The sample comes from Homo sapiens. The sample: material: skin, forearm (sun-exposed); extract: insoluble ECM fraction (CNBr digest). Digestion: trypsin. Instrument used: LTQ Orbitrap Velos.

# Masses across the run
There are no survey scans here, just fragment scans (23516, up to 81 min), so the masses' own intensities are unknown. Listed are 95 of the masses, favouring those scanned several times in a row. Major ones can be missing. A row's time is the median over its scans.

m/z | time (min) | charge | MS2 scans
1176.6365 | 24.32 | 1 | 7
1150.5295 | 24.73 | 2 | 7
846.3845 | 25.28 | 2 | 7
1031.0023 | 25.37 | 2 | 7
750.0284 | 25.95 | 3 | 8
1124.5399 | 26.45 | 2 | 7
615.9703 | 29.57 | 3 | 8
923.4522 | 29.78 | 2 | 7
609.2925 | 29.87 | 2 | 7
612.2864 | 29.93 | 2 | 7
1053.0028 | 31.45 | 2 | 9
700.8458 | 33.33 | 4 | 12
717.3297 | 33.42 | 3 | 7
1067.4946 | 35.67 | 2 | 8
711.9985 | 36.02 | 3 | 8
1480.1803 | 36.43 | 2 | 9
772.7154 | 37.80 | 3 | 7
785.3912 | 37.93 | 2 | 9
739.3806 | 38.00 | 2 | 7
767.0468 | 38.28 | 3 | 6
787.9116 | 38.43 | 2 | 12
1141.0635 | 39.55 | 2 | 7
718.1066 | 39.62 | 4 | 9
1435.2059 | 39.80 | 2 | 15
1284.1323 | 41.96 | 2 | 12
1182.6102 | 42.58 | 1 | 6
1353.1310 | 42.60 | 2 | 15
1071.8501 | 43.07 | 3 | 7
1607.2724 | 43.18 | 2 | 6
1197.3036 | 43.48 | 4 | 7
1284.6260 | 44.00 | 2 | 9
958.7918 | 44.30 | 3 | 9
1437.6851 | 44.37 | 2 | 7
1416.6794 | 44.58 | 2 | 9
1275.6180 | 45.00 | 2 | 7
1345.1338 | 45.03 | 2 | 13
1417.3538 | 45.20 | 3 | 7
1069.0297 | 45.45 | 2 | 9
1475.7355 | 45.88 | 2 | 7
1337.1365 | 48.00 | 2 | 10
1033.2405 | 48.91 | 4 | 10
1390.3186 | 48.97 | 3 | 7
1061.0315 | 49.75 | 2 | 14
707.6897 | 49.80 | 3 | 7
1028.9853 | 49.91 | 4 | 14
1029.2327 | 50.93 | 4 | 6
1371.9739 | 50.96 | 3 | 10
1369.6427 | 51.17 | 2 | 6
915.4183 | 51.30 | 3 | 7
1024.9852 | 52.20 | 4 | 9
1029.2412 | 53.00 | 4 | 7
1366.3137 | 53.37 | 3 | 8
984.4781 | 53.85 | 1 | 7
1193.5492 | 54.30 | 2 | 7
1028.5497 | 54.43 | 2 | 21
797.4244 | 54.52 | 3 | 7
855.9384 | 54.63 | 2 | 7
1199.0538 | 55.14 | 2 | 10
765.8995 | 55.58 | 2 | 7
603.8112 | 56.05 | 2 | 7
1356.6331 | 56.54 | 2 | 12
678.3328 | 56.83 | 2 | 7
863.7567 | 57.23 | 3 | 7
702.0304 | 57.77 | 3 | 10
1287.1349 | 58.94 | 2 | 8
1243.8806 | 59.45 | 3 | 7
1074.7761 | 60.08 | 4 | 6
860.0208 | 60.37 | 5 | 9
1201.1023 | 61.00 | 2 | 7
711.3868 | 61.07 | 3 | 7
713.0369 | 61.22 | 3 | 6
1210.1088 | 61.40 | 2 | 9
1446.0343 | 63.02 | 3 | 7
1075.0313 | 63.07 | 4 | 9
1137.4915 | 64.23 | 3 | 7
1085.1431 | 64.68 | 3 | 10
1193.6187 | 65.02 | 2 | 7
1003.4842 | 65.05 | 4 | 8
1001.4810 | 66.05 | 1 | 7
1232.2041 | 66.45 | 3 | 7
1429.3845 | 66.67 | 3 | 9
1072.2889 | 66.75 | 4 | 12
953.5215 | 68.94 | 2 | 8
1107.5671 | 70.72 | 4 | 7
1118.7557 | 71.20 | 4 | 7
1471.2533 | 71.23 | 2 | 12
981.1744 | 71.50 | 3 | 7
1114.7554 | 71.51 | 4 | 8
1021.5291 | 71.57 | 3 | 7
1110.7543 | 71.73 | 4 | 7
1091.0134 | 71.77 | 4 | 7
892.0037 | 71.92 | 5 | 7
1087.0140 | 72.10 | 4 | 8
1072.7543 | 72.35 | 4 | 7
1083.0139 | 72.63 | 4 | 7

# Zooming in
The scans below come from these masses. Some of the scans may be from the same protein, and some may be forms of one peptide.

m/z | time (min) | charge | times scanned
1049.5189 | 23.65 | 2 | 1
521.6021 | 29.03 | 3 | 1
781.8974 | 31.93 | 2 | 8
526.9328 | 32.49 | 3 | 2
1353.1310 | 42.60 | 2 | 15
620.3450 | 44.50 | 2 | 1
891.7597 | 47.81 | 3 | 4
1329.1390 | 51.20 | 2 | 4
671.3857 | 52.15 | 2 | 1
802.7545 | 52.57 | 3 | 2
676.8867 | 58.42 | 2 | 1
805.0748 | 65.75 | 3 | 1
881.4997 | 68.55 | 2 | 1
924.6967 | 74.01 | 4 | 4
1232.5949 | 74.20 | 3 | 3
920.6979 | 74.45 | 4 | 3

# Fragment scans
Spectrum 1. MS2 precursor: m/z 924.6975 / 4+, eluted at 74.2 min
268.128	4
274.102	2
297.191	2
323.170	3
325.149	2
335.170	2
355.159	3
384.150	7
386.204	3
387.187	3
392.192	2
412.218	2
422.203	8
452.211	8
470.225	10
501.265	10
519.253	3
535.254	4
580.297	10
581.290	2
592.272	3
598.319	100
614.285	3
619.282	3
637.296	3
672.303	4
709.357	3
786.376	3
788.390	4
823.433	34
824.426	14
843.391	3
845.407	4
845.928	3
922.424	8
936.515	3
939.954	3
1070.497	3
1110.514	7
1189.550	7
Peptide matches:
1. TGDAGPVGPP[+15.9949]GP[+15.9949]PGP[+15.9949]PGPPGPPSAGFDFSFLPQPPQEK [very low]
2. TGDAGP[+15.9949]VGPPGPP[+15.9949]GP[+15.9949]PGPPGPPSAGFDFSFLPQPPQEK [very low]
3. TGDAGP[+15.9949]VGPPGP[+15.9949]PGPP[+15.9949]GPPGPPSAGFDFSFLPQPPQEK [very low]
4. TGDAGP[+15.9949]VGPPGP[+15.9949]PGPPGPP[+15.9949]GPPSAGFDFSFLPQPPQEK [very low]
The site of the modification is ambiguous.
From: Collagen alpha-1(I) chain (COL1A1, P02452), if the peptide is right
Fragment assignments under the best match:
* 598.319 = y5
* 823.433 = y7
* 501.265 = y4
* 922.424 = b11
* 422.203 = PGP[+15.9949]PG internal
* 452.211 = PPQE internal
* 384.150 = b5-H2O
* 1189.550 = b14
* 268.128 = GPP[+15.9949] internal
* 535.254 = PP[+15.9949]GP[+15.9949]PG internal
* 845.407 = y15-H2O++
* 637.296 = b8-H2O
* 387.187 = y3-NH3
* 323.170 = PQP internal
* 386.204 = y3-H2O
* 936.515 = y8
* 709.357 = y6-NH3
* 519.253 = PGP[+15.9949]PGP internal
* 355.159 = PQE internal
* 581.290 = y5-NH3
* 325.149 = GPP[+15.9949]G internal
* 412.218 = y7++
* 274.102 = b3

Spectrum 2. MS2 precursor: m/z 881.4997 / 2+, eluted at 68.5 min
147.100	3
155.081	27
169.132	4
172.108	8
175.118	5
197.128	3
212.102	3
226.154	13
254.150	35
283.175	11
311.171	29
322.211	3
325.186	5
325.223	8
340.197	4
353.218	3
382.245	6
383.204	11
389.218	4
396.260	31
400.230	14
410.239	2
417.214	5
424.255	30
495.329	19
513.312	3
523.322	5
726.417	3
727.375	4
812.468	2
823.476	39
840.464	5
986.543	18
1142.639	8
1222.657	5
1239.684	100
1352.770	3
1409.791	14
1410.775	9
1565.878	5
Peptide matches:
1. VPGVGLPGVYPGGVLPGAR [very high]
From: Elastin (ELN, P15502)
Fragment assignments:
* 1239.684 = y13
* 823.476 = y9
* 254.150 = b3
* 424.255 = PGVGL internal
* 311.171 = PGVG internal
* 155.081 = PG internal
* 495.329 = a6
* 986.543 = y10
* 1409.791 = y15
* 400.230 = y4
* 226.154 = a3
* 383.204 = y4-NH3
* 1142.639 = y12
* 325.223 = a4
* 382.245 = a5
* 417.214 = PGVY internal
* 1565.878 = y17
* 175.118 = y1
* 325.186 = GLPG internal
* 523.322 = b6
* 1222.657 = y13-NH3
* 169.132 = a2
* 726.417 = y8
* 212.102 = PGG internal
* 197.128 = b2
* 353.218 = b4
* 1352.770 = y14
* 513.312 = y5
* 410.239 = b5

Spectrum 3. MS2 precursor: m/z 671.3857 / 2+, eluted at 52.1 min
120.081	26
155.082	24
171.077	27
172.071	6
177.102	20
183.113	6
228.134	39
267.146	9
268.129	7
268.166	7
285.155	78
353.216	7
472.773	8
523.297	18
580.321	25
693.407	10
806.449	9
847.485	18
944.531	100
Peptide matches:
1. LNGLPGPIGPPGPR [very high]
From: Collagen alpha-1(I) chain (COL1A1, P02452)
Fragment assignments:
* 944.531 = y10
* 285.155 = b3
* 228.134 = b2
* 580.321 = y6
* 155.082 = PG internal
* 523.297 = y5
* 847.485 = y9
* 693.407 = y7
* 267.146 = b3-H2O
* 472.773 = y10++
* 268.166 = GLP internal
* 268.129 = b3-NH3
* 172.071 = NG internal

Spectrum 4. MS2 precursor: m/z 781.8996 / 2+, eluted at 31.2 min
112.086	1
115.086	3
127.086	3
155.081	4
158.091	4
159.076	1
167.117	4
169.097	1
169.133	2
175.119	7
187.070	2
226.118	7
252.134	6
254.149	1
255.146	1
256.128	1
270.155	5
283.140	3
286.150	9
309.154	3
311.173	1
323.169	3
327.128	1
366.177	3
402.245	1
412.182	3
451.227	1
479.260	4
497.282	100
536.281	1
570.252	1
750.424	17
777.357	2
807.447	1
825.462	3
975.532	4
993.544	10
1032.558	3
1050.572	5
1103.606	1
Peptide matches:
1. GETGPAGPAGP[+15.9949]VGPVGAR [very low]
2. GETGPAGPAGPVGP[+15.9949]VGAR [very low]
The site of the modification is ambiguous.
From: Collagen alpha-1(I) chain (COL1A1, P02452), if the peptide is right
Fragment assignments under the best match:
* 497.282 = y11++
* 993.544 = y11
* 286.150 = y3-NH3
* 175.119 = y1
* 226.118 = GPA internal
* 1050.572 = y12
* 155.081 = GP internal
* 158.091 = y1-NH3
* 283.140 = GPAG internal
* 323.169 = PAGP internal
* 127.086 = GP-CO internal
* 825.462 = y9
* 187.070 = b2
* 777.357 = b10-H2O
* 327.128 = b4-H2O
* 570.252 = b7
* 169.097 = PA internal
* 256.128 = TGP internal
* 311.173 = GPVG internal
* 402.245 = y4
* 254.149 = VGP internal
* 159.076 = a2
* 451.227 = PAGPAG internal
* 112.086 = imm R-NH3

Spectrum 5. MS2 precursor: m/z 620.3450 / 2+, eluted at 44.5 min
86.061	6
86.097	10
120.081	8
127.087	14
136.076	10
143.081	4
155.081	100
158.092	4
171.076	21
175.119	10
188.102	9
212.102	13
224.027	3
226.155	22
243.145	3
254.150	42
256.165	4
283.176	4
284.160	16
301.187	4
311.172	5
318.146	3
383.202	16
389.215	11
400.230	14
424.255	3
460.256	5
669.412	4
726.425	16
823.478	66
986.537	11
Compared with scan 2, the neutral mass is about 522.31 Da lighter. The peaks in common include that scan's y1, y4, y8, y9 and y10.
Peptide matches:
1. PGVYPGGVLPGAR [very high]
From: Elastin (ELN, P15502)
Fragment assignments:
* 155.081 = b2
* 823.478 = y9
* 254.150 = b3
* 226.155 = a3
* 383.202 = y4-NH3
* 726.425 = y8
* 400.230 = y4
* 127.087 = a2
* 212.102 = PGG internal
* 986.537 = y10
* 136.076 = imm Y
* 86.097 = imm L/I
* 175.119 = y1
* 311.172 = PGGV internal
* 158.092 = y1-NH3
* 424.255 = PGGVL internal
* 318.146 = YPG internal

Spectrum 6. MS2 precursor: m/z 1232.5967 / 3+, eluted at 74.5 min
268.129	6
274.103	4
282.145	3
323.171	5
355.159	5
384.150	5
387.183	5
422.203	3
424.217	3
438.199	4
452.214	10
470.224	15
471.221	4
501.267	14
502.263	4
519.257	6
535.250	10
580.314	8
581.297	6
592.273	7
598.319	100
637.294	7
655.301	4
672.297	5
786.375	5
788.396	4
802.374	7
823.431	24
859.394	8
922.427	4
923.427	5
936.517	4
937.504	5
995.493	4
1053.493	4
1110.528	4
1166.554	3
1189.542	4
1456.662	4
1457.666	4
Peptide matches:
1. TGDAGPVGPP[+15.9949]GPP[+15.9949]GPP[+15.9949]GPPGPPSAGFDFSFLPQPPQEK [very low]
2. TGDAGPVGPP[+15.9949]GPP[+15.9949]GPPGPP[+15.9949]GPPSAGFDFSFLPQPPQEK [very low]
The site of the modification is ambiguous.
From: Collagen alpha-1(I) chain (COL1A1, P02452), if the peptide is right
Fragment assignments under the best match:
* 598.319 = y5
* 823.431 = y7
* 501.267 = y4
* 452.214 = PPQE internal
* 535.250 = PP[+15.9949]GPP[+15.9949]G internal
* 580.314 = y5-H2O
* 637.294 = b8-H2O
* 268.129 = GPP[+15.9949] internal
* 581.297 = y5-NH3
* 519.257 = PP[+15.9949]GPPG internal
* 384.150 = b5-H2O
* 323.171 = PQP internal
* 355.159 = PQE internal
* 387.183 = y3-NH3
* 438.199 = P[+15.9949]GPP[+15.9949]G internal
* 1189.542 = b14
* 922.427 = b11
* 274.103 = b3
* 1457.666 = b17 isotope
* 936.517 = y8
* 1456.662 = b17
* 655.301 = b8
* 282.145 = PPS internal
* 422.203 = P[+15.9949]GPPG internal

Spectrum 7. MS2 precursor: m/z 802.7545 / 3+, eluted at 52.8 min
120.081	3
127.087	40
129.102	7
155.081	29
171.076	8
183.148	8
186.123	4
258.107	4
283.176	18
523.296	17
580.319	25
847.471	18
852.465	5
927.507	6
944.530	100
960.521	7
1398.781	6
Peptide matches:
1. GPP[+15.9949]GSAGAPGKDGLNGLPGPIGPPGPR [very low]
2. GPPGSAGAP[+15.9949]GKDGLNGLPGPIGPPGPR [very low]
The site of the modification is ambiguous.
From: Collagen alpha-1(I) chain (COL1A1, P02452), if the peptide is right
Fragment assignments under the best match:
* 944.530 = y10
* 127.087 = a2
* 155.081 = b2
* 580.319 = y6
* 283.176 = PGK internal
* 847.471 = y9
* 523.296 = y5
* 171.076 = P[+15.9949]G internal
* 1398.781 = y15
* 927.507 = y10-NH3
* 258.107 = P[+15.9949]GS internal
* 186.123 = GK internal

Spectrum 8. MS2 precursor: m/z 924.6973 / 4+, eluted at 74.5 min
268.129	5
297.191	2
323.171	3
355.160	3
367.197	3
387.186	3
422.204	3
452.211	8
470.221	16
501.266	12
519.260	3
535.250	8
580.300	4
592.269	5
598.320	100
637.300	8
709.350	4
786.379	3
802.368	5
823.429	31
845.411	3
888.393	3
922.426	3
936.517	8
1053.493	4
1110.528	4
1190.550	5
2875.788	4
Peptide matches:
1. TGDAGPVGPP[+15.9949]GP[+15.9949]P[+15.9949]GPPGPPGPPSAGFDFSFLPQPPQEK [very low]
From: Collagen alpha-1(I) chain (COL1A1, P02452), if the peptide is right
Fragment assignments:
* 598.320 = y5
* 823.429 = y7
* 501.266 = y4
* 452.211 = PPQE internal
* 936.517 = y8
* 535.250 = P[+15.9949]P[+15.9949]GPPG internal
* 268.129 = GPP[+15.9949] internal
* 709.350 = y6-NH3
* 323.171 = PQP internal
* 845.411 = y15-H2O++
* 355.160 = PQE internal
* 922.426 = b11
* 519.260 = P[+15.9949]GPPGP internal
* 387.186 = y3-NH3
* 367.197 = VGPP[+15.9949] internal
* 422.204 = P[+15.9949]GPPG internal

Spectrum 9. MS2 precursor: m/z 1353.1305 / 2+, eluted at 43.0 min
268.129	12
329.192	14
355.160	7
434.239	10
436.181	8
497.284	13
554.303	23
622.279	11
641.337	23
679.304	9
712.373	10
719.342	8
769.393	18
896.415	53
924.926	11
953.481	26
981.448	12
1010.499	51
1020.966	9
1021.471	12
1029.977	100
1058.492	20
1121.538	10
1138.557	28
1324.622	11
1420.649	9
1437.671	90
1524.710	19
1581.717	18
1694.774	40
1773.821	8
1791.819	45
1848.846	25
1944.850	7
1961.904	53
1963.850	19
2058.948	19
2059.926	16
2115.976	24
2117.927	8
Peptide matches:
1. GFSGLQGPP[+15.9949]GPP[+15.9949]GSP[+15.9949]GEQGPSGASGPAGPR [moderate]
From: Collagen alpha-1(I) chain (COL1A1, P02452), if the peptide is right
Fragment assignments:
* 1029.977 = y23++
* 1437.671 = y16
* 896.415 = y20++
* 1961.904 = y22
* 1010.499 = y12
* 1791.819 = y20
* 1694.774 = y19
* 1138.557 = y13
* 953.481 = y11
* 1848.846 = y21
* 2115.976 = y24
* 641.337 = y7
* 554.303 = y6
* 1058.492 = y24++
* 2058.948 = y23
* 1524.710 = y17
* 1581.717 = y18
* 769.393 = y9
* 329.192 = y3
* 497.284 = y5
* 981.448 = y22++
* 1021.471 = y23-NH3++
* 268.129 = GPP[+15.9949] internal
* 1324.622 = y15
* 924.926 = y21++
* 712.373 = y8
* 1121.538 = y13-NH3
* 1420.649 = b16-H2O
* 1020.966 = y23-H2O++
* 719.342 = y16++
* 1773.821 = y20-H2O
* 1944.850 = y22-NH3
* 355.160 = PP[+15.9949]GS internal

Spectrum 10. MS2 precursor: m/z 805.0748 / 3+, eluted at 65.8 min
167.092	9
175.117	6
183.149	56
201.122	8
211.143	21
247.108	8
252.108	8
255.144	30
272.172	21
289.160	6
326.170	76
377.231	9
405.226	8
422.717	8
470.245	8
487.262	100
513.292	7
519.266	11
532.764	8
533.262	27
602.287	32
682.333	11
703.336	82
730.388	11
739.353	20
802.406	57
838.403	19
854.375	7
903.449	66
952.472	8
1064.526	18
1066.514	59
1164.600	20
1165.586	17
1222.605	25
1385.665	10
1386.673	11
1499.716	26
Peptide matches:
1. LAPLDPLGHNYGVYTVTDQSPR [very high]
From: Cartilage intermediate layer protein 2 (CILP2, Q8IUL8)
Fragment assignments:
* 487.262 = y4
* 703.336 = y6
* 326.170 = PLD internal
* 903.449 = y8
* 1066.514 = y9
* 802.406 = y7
* 183.149 = PL-CO internal
* 602.287 = y5
* 255.144 = y2-NH3
* 1499.716 = y13
* 1222.605 = y11
* 211.143 = PL internal
* 272.172 = y2
* 838.403 = y15-H2O++
* 1165.586 = y10
* 682.333 = PLGHNY internal
* 519.266 = PLGHN internal
* 1386.673 = y12 isotope
* 1385.665 = y12
* 252.108 = HN internal
* 952.472 = y17++
* 405.226 = PLGH internal
* 201.122 = TV internal
* 175.117 = y1

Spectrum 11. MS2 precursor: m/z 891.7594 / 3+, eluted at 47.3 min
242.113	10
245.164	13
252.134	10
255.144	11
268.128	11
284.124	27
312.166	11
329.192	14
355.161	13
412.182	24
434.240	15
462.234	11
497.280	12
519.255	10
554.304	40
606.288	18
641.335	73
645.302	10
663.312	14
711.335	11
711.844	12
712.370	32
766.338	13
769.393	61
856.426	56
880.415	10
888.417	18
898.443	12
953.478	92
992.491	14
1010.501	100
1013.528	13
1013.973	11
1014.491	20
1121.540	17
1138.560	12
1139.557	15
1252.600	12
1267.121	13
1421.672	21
Peptide matches:
1. GFSGLQGPPGPP[+15.9949]GSPGEQGPSGASGPAGPR [very low]
From: Collagen alpha-1(I) chain (COL1A1, P02452), if the peptide is right
Fragment assignments:
* 1010.501 = y12
* 953.478 = y11
* 641.335 = y7
* 769.393 = y9
* 856.426 = y10
* 554.304 = y6
* 712.370 = y8
* 284.124 = PGE internal
* 412.182 = PGEQ internal
* 1421.672 = y16
* 888.417 = y20++
* 1121.540 = y13-NH3
* 1139.557 = y13 isotope
* 434.240 = a5
* 329.192 = y3
* 992.491 = y12-H2O
* 355.161 = PP[+15.9949]GS internal
* 497.280 = y5
* 1252.600 = b14
* 1138.560 = y13
* 898.443 = b10
* 268.128 = GPP[+15.9949] internal
* 312.166 = y3-NH3
* 255.144 = y2-NH3
* 711.335 = y16++
* 1013.973 = y23++
* 462.234 = b5
* 519.255 = PPGPP[+15.9949]G internal
* 242.113 = GSP internal
* 252.134 = GPP internal

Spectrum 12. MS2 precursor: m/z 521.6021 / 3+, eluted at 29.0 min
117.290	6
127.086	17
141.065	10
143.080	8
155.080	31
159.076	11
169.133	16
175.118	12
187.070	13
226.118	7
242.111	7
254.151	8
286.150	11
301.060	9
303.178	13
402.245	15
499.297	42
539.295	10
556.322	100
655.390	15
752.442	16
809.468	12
Peptide matches:
1. GETGP[+15.9949]AGPAGPVGPVGAR [very low]
2. GETGPAGP[+15.9949]AGPVGPVGAR [very low]
The site of the modification is ambiguous.
From: Collagen alpha-1(I) chain (COL1A1, P02452), if the peptide is right
Fragment assignments under the best match:
* 556.322 = y6
* 499.297 = y5
* 155.080 = GP internal
* 127.086 = GP-CO internal
* 752.442 = y8
* 655.390 = y7
* 402.245 = y4
* 303.178 = y3
* 187.070 = b2
* 809.468 = y9
* 175.118 = y1
* 159.076 = a2
* 286.150 = y3-NH3
* 539.295 = y6-NH3
* 254.151 = GPV internal
* 226.118 = AGP internal
* 242.111 = GP[+15.9949]A internal

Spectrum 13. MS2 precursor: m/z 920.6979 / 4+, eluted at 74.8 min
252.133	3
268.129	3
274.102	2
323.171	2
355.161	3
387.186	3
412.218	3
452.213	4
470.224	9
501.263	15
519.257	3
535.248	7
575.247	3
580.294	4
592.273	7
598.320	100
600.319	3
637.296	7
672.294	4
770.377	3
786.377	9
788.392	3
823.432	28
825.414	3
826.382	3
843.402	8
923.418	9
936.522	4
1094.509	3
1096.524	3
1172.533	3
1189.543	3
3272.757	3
Peptide matches:
1. TGDAGPVGPP[+15.9949]GPP[+15.9949]GPPGPPGPPSAGFDFSFLPQPPQEK [very low]
From: Collagen alpha-1(I) chain (COL1A1, P02452), if the peptide is right
Fragment assignments:
* 598.320 = y5
* 823.432 = y7
* 501.263 = y4
* 637.296 = b8-H2O
* 535.248 = PP[+15.9949]GPP[+15.9949]G internal
* 452.213 = PPQE internal
* 936.522 = y8
* 252.133 = GPP internal
* 268.129 = GPP[+15.9949] internal
* 387.186 = y3-NH3
* 412.218 = y7++
* 1189.543 = b14
* 355.161 = PQE internal
* 575.247 = PSAGFD internal
* 519.257 = PP[+15.9949]GPPG internal
* 274.102 = b3
* 323.171 = PQP internal

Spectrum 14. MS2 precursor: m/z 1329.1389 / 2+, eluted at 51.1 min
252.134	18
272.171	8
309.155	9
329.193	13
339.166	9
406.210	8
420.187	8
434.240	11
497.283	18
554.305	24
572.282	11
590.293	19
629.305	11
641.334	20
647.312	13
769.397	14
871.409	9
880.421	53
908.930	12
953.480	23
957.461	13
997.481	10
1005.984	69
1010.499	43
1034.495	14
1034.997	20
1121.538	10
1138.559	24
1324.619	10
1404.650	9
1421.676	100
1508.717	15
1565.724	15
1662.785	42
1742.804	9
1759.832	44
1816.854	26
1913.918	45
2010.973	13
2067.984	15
Peptide matches:
1. GFSGLQGPPGPPGSPGEQGPSGASGPAGPR [very high]
From: Collagen alpha-1(I) chain (COL1A1, P02452)
Fragment assignments:
* 1421.676 = y16
* 1005.984 = y23++
* 880.421 = y20++
* 1913.918 = y22
* 1759.832 = y20
* 1010.499 = y12
* 1662.785 = y19
* 1816.854 = y21
* 1138.559 = y13
* 554.305 = y6
* 953.480 = y11
* 641.334 = y7
* 1034.997 = y24++ isotope
* 590.293 = b6
* 252.134 = GPP internal
* 497.283 = y5
* 1508.717 = y17
* 1565.724 = y18
* 2067.984 = y24
* 1034.495 = y24++
* 769.397 = y9
* 2010.973 = y23
* 647.312 = b7
* 957.461 = y22++
* 329.193 = y3
* 908.930 = y21++
* 572.282 = b6-H2O
* 629.305 = b7-H2O
* 1121.538 = y13-NH3
* 1324.619 = y15
* 997.481 = y23-NH3++
* 1404.650 = y16-NH3
* 309.155 = GPPG internal
* 339.166 = PPGS internal
* 871.409 = y20-H2O++
* 1742.804 = y20-NH3
* 406.210 = PGPPG internal
* 272.171 = y2

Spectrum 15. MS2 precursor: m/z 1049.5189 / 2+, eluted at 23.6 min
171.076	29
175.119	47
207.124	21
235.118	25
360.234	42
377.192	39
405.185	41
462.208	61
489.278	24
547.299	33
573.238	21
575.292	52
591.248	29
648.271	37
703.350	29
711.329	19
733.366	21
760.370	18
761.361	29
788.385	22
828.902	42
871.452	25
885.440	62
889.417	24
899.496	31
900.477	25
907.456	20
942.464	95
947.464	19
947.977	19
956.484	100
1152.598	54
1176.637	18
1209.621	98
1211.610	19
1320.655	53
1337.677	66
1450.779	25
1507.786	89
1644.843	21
Peptide matches:
1. GEP[+15.9949]GPHGIQGPIGPP[+15.9949]GEEGKR [moderate]
From: Collagen alpha-2(V) chain (COL5A2, P05997), if the peptide is right
Fragment assignments:
* 956.484 = y19++
* 1209.621 = y12
* 942.464 = y9
* 1507.786 = y15
* 1337.677 = y13
* 885.440 = y8
* 462.208 = P[+15.9949]GPHG internal
* 1152.598 = y11
* 1320.655 = y13-NH3
* 575.292 = P[+15.9949]GPHGI internal
* 175.119 = y1
* 360.234 = y3
* 405.185 = P[+15.9949]GPH internal
* 648.271 = b7
* 591.248 = b6
* 703.350 = b15-H2O++
* 171.076 = P[+15.9949]G internal
* 761.361 = b8
* 871.452 = y17++
* 235.118 = PH internal
* 489.278 = y4
* 889.417 = b9
* 788.385 = y7
* 207.124 = PH-CO internal
* 733.366 = a8
* 1644.843 = y16
* 573.238 = b6-H2O
* 947.977 = y19-NH3++

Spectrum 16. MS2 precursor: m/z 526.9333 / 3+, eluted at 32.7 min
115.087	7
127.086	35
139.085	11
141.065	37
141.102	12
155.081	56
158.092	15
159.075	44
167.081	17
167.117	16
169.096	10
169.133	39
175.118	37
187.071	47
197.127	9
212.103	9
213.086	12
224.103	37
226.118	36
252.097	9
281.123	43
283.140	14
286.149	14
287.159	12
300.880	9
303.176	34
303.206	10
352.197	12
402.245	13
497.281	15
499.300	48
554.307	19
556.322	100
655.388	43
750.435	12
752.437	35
Peptide matches:
1. GETGP[+15.9949]AGP[+15.9949]AGPVGPVGAR [moderate]
From: Collagen alpha-1(I) chain (COL1A1, P02452), if the peptide is right
Fragment assignments:
* 556.322 = y6
* 155.081 = GP internal
* 499.300 = y5
* 187.071 = b2
* 159.075 = a2
* 655.388 = y7
* 169.133 = PV-CO internal
* 175.118 = y1
* 226.118 = AGP internal
* 127.086 = GP-CO internal
* 752.437 = y8
* 303.176 = y3
* 158.092 = y1-NH3
* 497.281 = y11++
* 286.149 = y3-NH3
* 402.245 = y4
* 197.127 = PV internal

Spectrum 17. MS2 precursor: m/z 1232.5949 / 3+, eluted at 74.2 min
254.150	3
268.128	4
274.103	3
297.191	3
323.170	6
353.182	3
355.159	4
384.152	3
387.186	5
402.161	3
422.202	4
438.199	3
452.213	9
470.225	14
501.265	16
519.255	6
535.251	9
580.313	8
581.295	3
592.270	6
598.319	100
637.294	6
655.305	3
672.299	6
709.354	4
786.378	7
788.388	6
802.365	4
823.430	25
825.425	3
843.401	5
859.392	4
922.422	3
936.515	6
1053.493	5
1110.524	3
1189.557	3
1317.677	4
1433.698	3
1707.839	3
Peptide matches:
1. TGDAGPVGPP[+15.9949]GPP[+15.9949]GPPGPP[+15.9949]GPPSAGFDFSFLPQPPQEK [very low]
2. TGDAGPVGPP[+15.9949]GPP[+15.9949]GPP[+15.9949]GPPGPPSAGFDFSFLPQPPQEK [very low]
The site of the modification is ambiguous.
From: Collagen alpha-1(I) chain (COL1A1, P02452), if the peptide is right
Fragment assignments under the best match:
* 598.319 = y5
* 823.430 = y7
* 501.265 = y4
* 535.251 = PP[+15.9949]GPP[+15.9949]G internal
* 452.213 = PPQE internal
* 580.313 = y5-H2O
* 637.294 = b8-H2O
* 323.170 = PQP internal
* 936.515 = y8
* 519.255 = PP[+15.9949]GPPG internal
* 387.186 = y3-NH3
* 355.159 = PQE internal
* 268.128 = GPP[+15.9949] internal
* 1317.677 = y11
* 422.202 = P[+15.9949]GPPG internal
* 709.354 = y6-NH3
* 581.295 = y5-NH3
* 1189.557 = b14
* 353.182 = PPSA internal
* 655.305 = b8
* 384.152 = b5-H2O
* 254.150 = GPV internal
* 402.161 = b5
* 922.422 = b11
* 1707.839 = y15
* 274.103 = b3
* 438.199 = P[+15.9949]GPP[+15.9949]G internal

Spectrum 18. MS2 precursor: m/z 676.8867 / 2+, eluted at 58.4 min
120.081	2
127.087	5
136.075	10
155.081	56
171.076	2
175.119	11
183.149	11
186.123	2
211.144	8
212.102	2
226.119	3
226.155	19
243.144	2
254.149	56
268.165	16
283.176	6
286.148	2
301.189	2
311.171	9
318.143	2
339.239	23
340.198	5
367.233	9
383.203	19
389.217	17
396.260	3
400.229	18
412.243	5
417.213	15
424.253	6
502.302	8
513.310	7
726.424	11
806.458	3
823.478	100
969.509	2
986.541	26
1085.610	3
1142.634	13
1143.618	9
Relative to scan 5, the neutral mass is about 113.08 Da heavier. The peaks in common include that scan's y1, y4, y8, y9 and y10. Shifted by that mass: scan 5's b2 to 268.165 (b3 here), b3 to 367.233 (b4 here).
Peptide matches:
1. LPGVYPGGVLPGAR [very high]
From: Elastin (ELN, P15502)
Fragment assignments:
* 823.478 = y9
* 254.149 = PGV internal
* 155.081 = PG internal
* 986.541 = y10
* 339.239 = a4
* 383.203 = y4-NH3
* 400.229 = y4
* 268.165 = b3
* 417.213 = PGVY internal
* 1142.634 = y12
* 726.424 = y8
* 175.119 = y1
* 183.149 = a2
* 136.075 = imm Y
* 367.233 = b4
* 311.171 = PGGV internal
* 211.144 = b2
* 513.310 = y5
* 424.253 = PGGVL internal
* 412.243 = y9++
* 127.087 = PG-CO internal
* 806.458 = y9-NH3
* 1085.610 = y11
* 226.119 = PGA internal
* 212.102 = PGG internal
* 318.143 = YPG internal
* 969.509 = y10-NH3
* 286.148 = y3-NH3

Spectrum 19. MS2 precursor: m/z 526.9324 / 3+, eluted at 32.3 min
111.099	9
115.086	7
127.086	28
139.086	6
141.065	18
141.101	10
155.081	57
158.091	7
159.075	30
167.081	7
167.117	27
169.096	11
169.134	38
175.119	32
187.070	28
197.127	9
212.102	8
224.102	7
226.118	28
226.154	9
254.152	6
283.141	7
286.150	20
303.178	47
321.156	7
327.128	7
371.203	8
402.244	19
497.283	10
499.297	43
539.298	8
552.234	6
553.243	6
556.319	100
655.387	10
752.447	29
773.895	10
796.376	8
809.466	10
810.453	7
Peptide matches:
1. GETGP[+15.9949]AGP[+15.9949]AGPVGPVGAR [moderate]
From: Collagen alpha-1(I) chain (COL1A1, P02452), if the peptide is right
Fragment assignments:
* 556.319 = y6
* 155.081 = GP internal
* 303.178 = y3
* 499.297 = y5
* 169.134 = PV-CO internal
* 175.119 = y1
* 159.075 = a2
* 752.447 = y8
* 127.086 = GP-CO internal
* 187.070 = b2
* 226.118 = AGP internal
* 286.150 = y3-NH3
* 402.244 = y4
* 655.387 = y7
* 497.283 = y11++
* 809.466 = y9
* 197.127 = PV internal
* 539.298 = y6-NH3
* 158.091 = y1-NH3
* 327.128 = b4-H2O

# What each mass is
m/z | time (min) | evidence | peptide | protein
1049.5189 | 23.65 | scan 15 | GEP[+15.9949]GPHGIQGPIGPP[+15.9949]GEEGKR (uncertain) | COL5A2, if the peptide is right
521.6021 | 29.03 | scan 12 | GETGP[+15.9949]AGPAGPVGPVGAR (only a guess) | COL1A1, if the peptide is right
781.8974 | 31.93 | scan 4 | GETGPAGPAGP[+15.9949]VGPVGAR (only a guess) | COL1A1, if the peptide is right
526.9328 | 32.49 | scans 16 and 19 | GETGP[+15.9949]AGP[+15.9949]AGPVGPVGAR (uncertain) | COL1A1, if the peptide is right
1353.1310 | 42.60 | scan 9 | GFSGLQGPP[+15.9949]GPP[+15.9949]GSP[+15.9949]GEQGPSGASGPAGPR (uncertain) | COL1A1, if the peptide is right
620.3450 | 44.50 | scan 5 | PGVYPGGVLPGAR | ELN
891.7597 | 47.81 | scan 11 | GFSGLQGPPGPP[+15.9949]GSPGEQGPSGASGPAGPR (only a guess) | COL1A1, if the peptide is right
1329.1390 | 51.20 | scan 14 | GFSGLQGPPGPPGSPGEQGPSGASGPAGPR | COL1A1
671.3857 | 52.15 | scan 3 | LNGLPGPIGPPGPR | COL1A1
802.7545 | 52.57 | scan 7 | GPP[+15.9949]GSAGAPGKDGLNGLPGPIGPPGPR (only a guess) | COL1A1, if the peptide is right
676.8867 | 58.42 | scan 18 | LPGVYPGGVLPGAR | ELN
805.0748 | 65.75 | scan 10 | LAPLDPLGHNYGVYTVTDQSPR | CILP2
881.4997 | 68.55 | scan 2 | VPGVGLPGVYPGGVLPGAR | ELN
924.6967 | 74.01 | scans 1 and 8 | TGDAGPVGPP[+15.9949]GP[+15.9949]P[+15.9949]GPPGPPGPPSAGFDFSFLPQPPQEK (only a guess) | COL1A1, if the peptide is right
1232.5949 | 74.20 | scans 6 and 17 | TGDAGPVGPP[+15.9949]GPP[+15.9949]GPP[+15.9949]GPPGPPSAGFDFSFLPQPPQEK (only a guess) | COL1A1, if the peptide is right
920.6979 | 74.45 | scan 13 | TGDAGPVGPP[+15.9949]GPP[+15.9949]GPPGPPGPPSAGFDFSFLPQPPQEK (only a guess) | COL1A1, if the peptide is right

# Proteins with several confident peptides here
- Scans 2, 5 and 18: 3 peptides of Elastin (ELN, P15502). These scans cover residues 141-159 of its 786 residues.
- Scans 3 and 14: 2 peptides of Collagen alpha-1(I) chain (COL1A1, P02452). These scans cover residues 1112-1141 and 1155-1168 of its 1464 residues. Scans 1, 4, 6, 7, 8, 9, 11, 12, 13, 16, 17 and 19 may belong here too.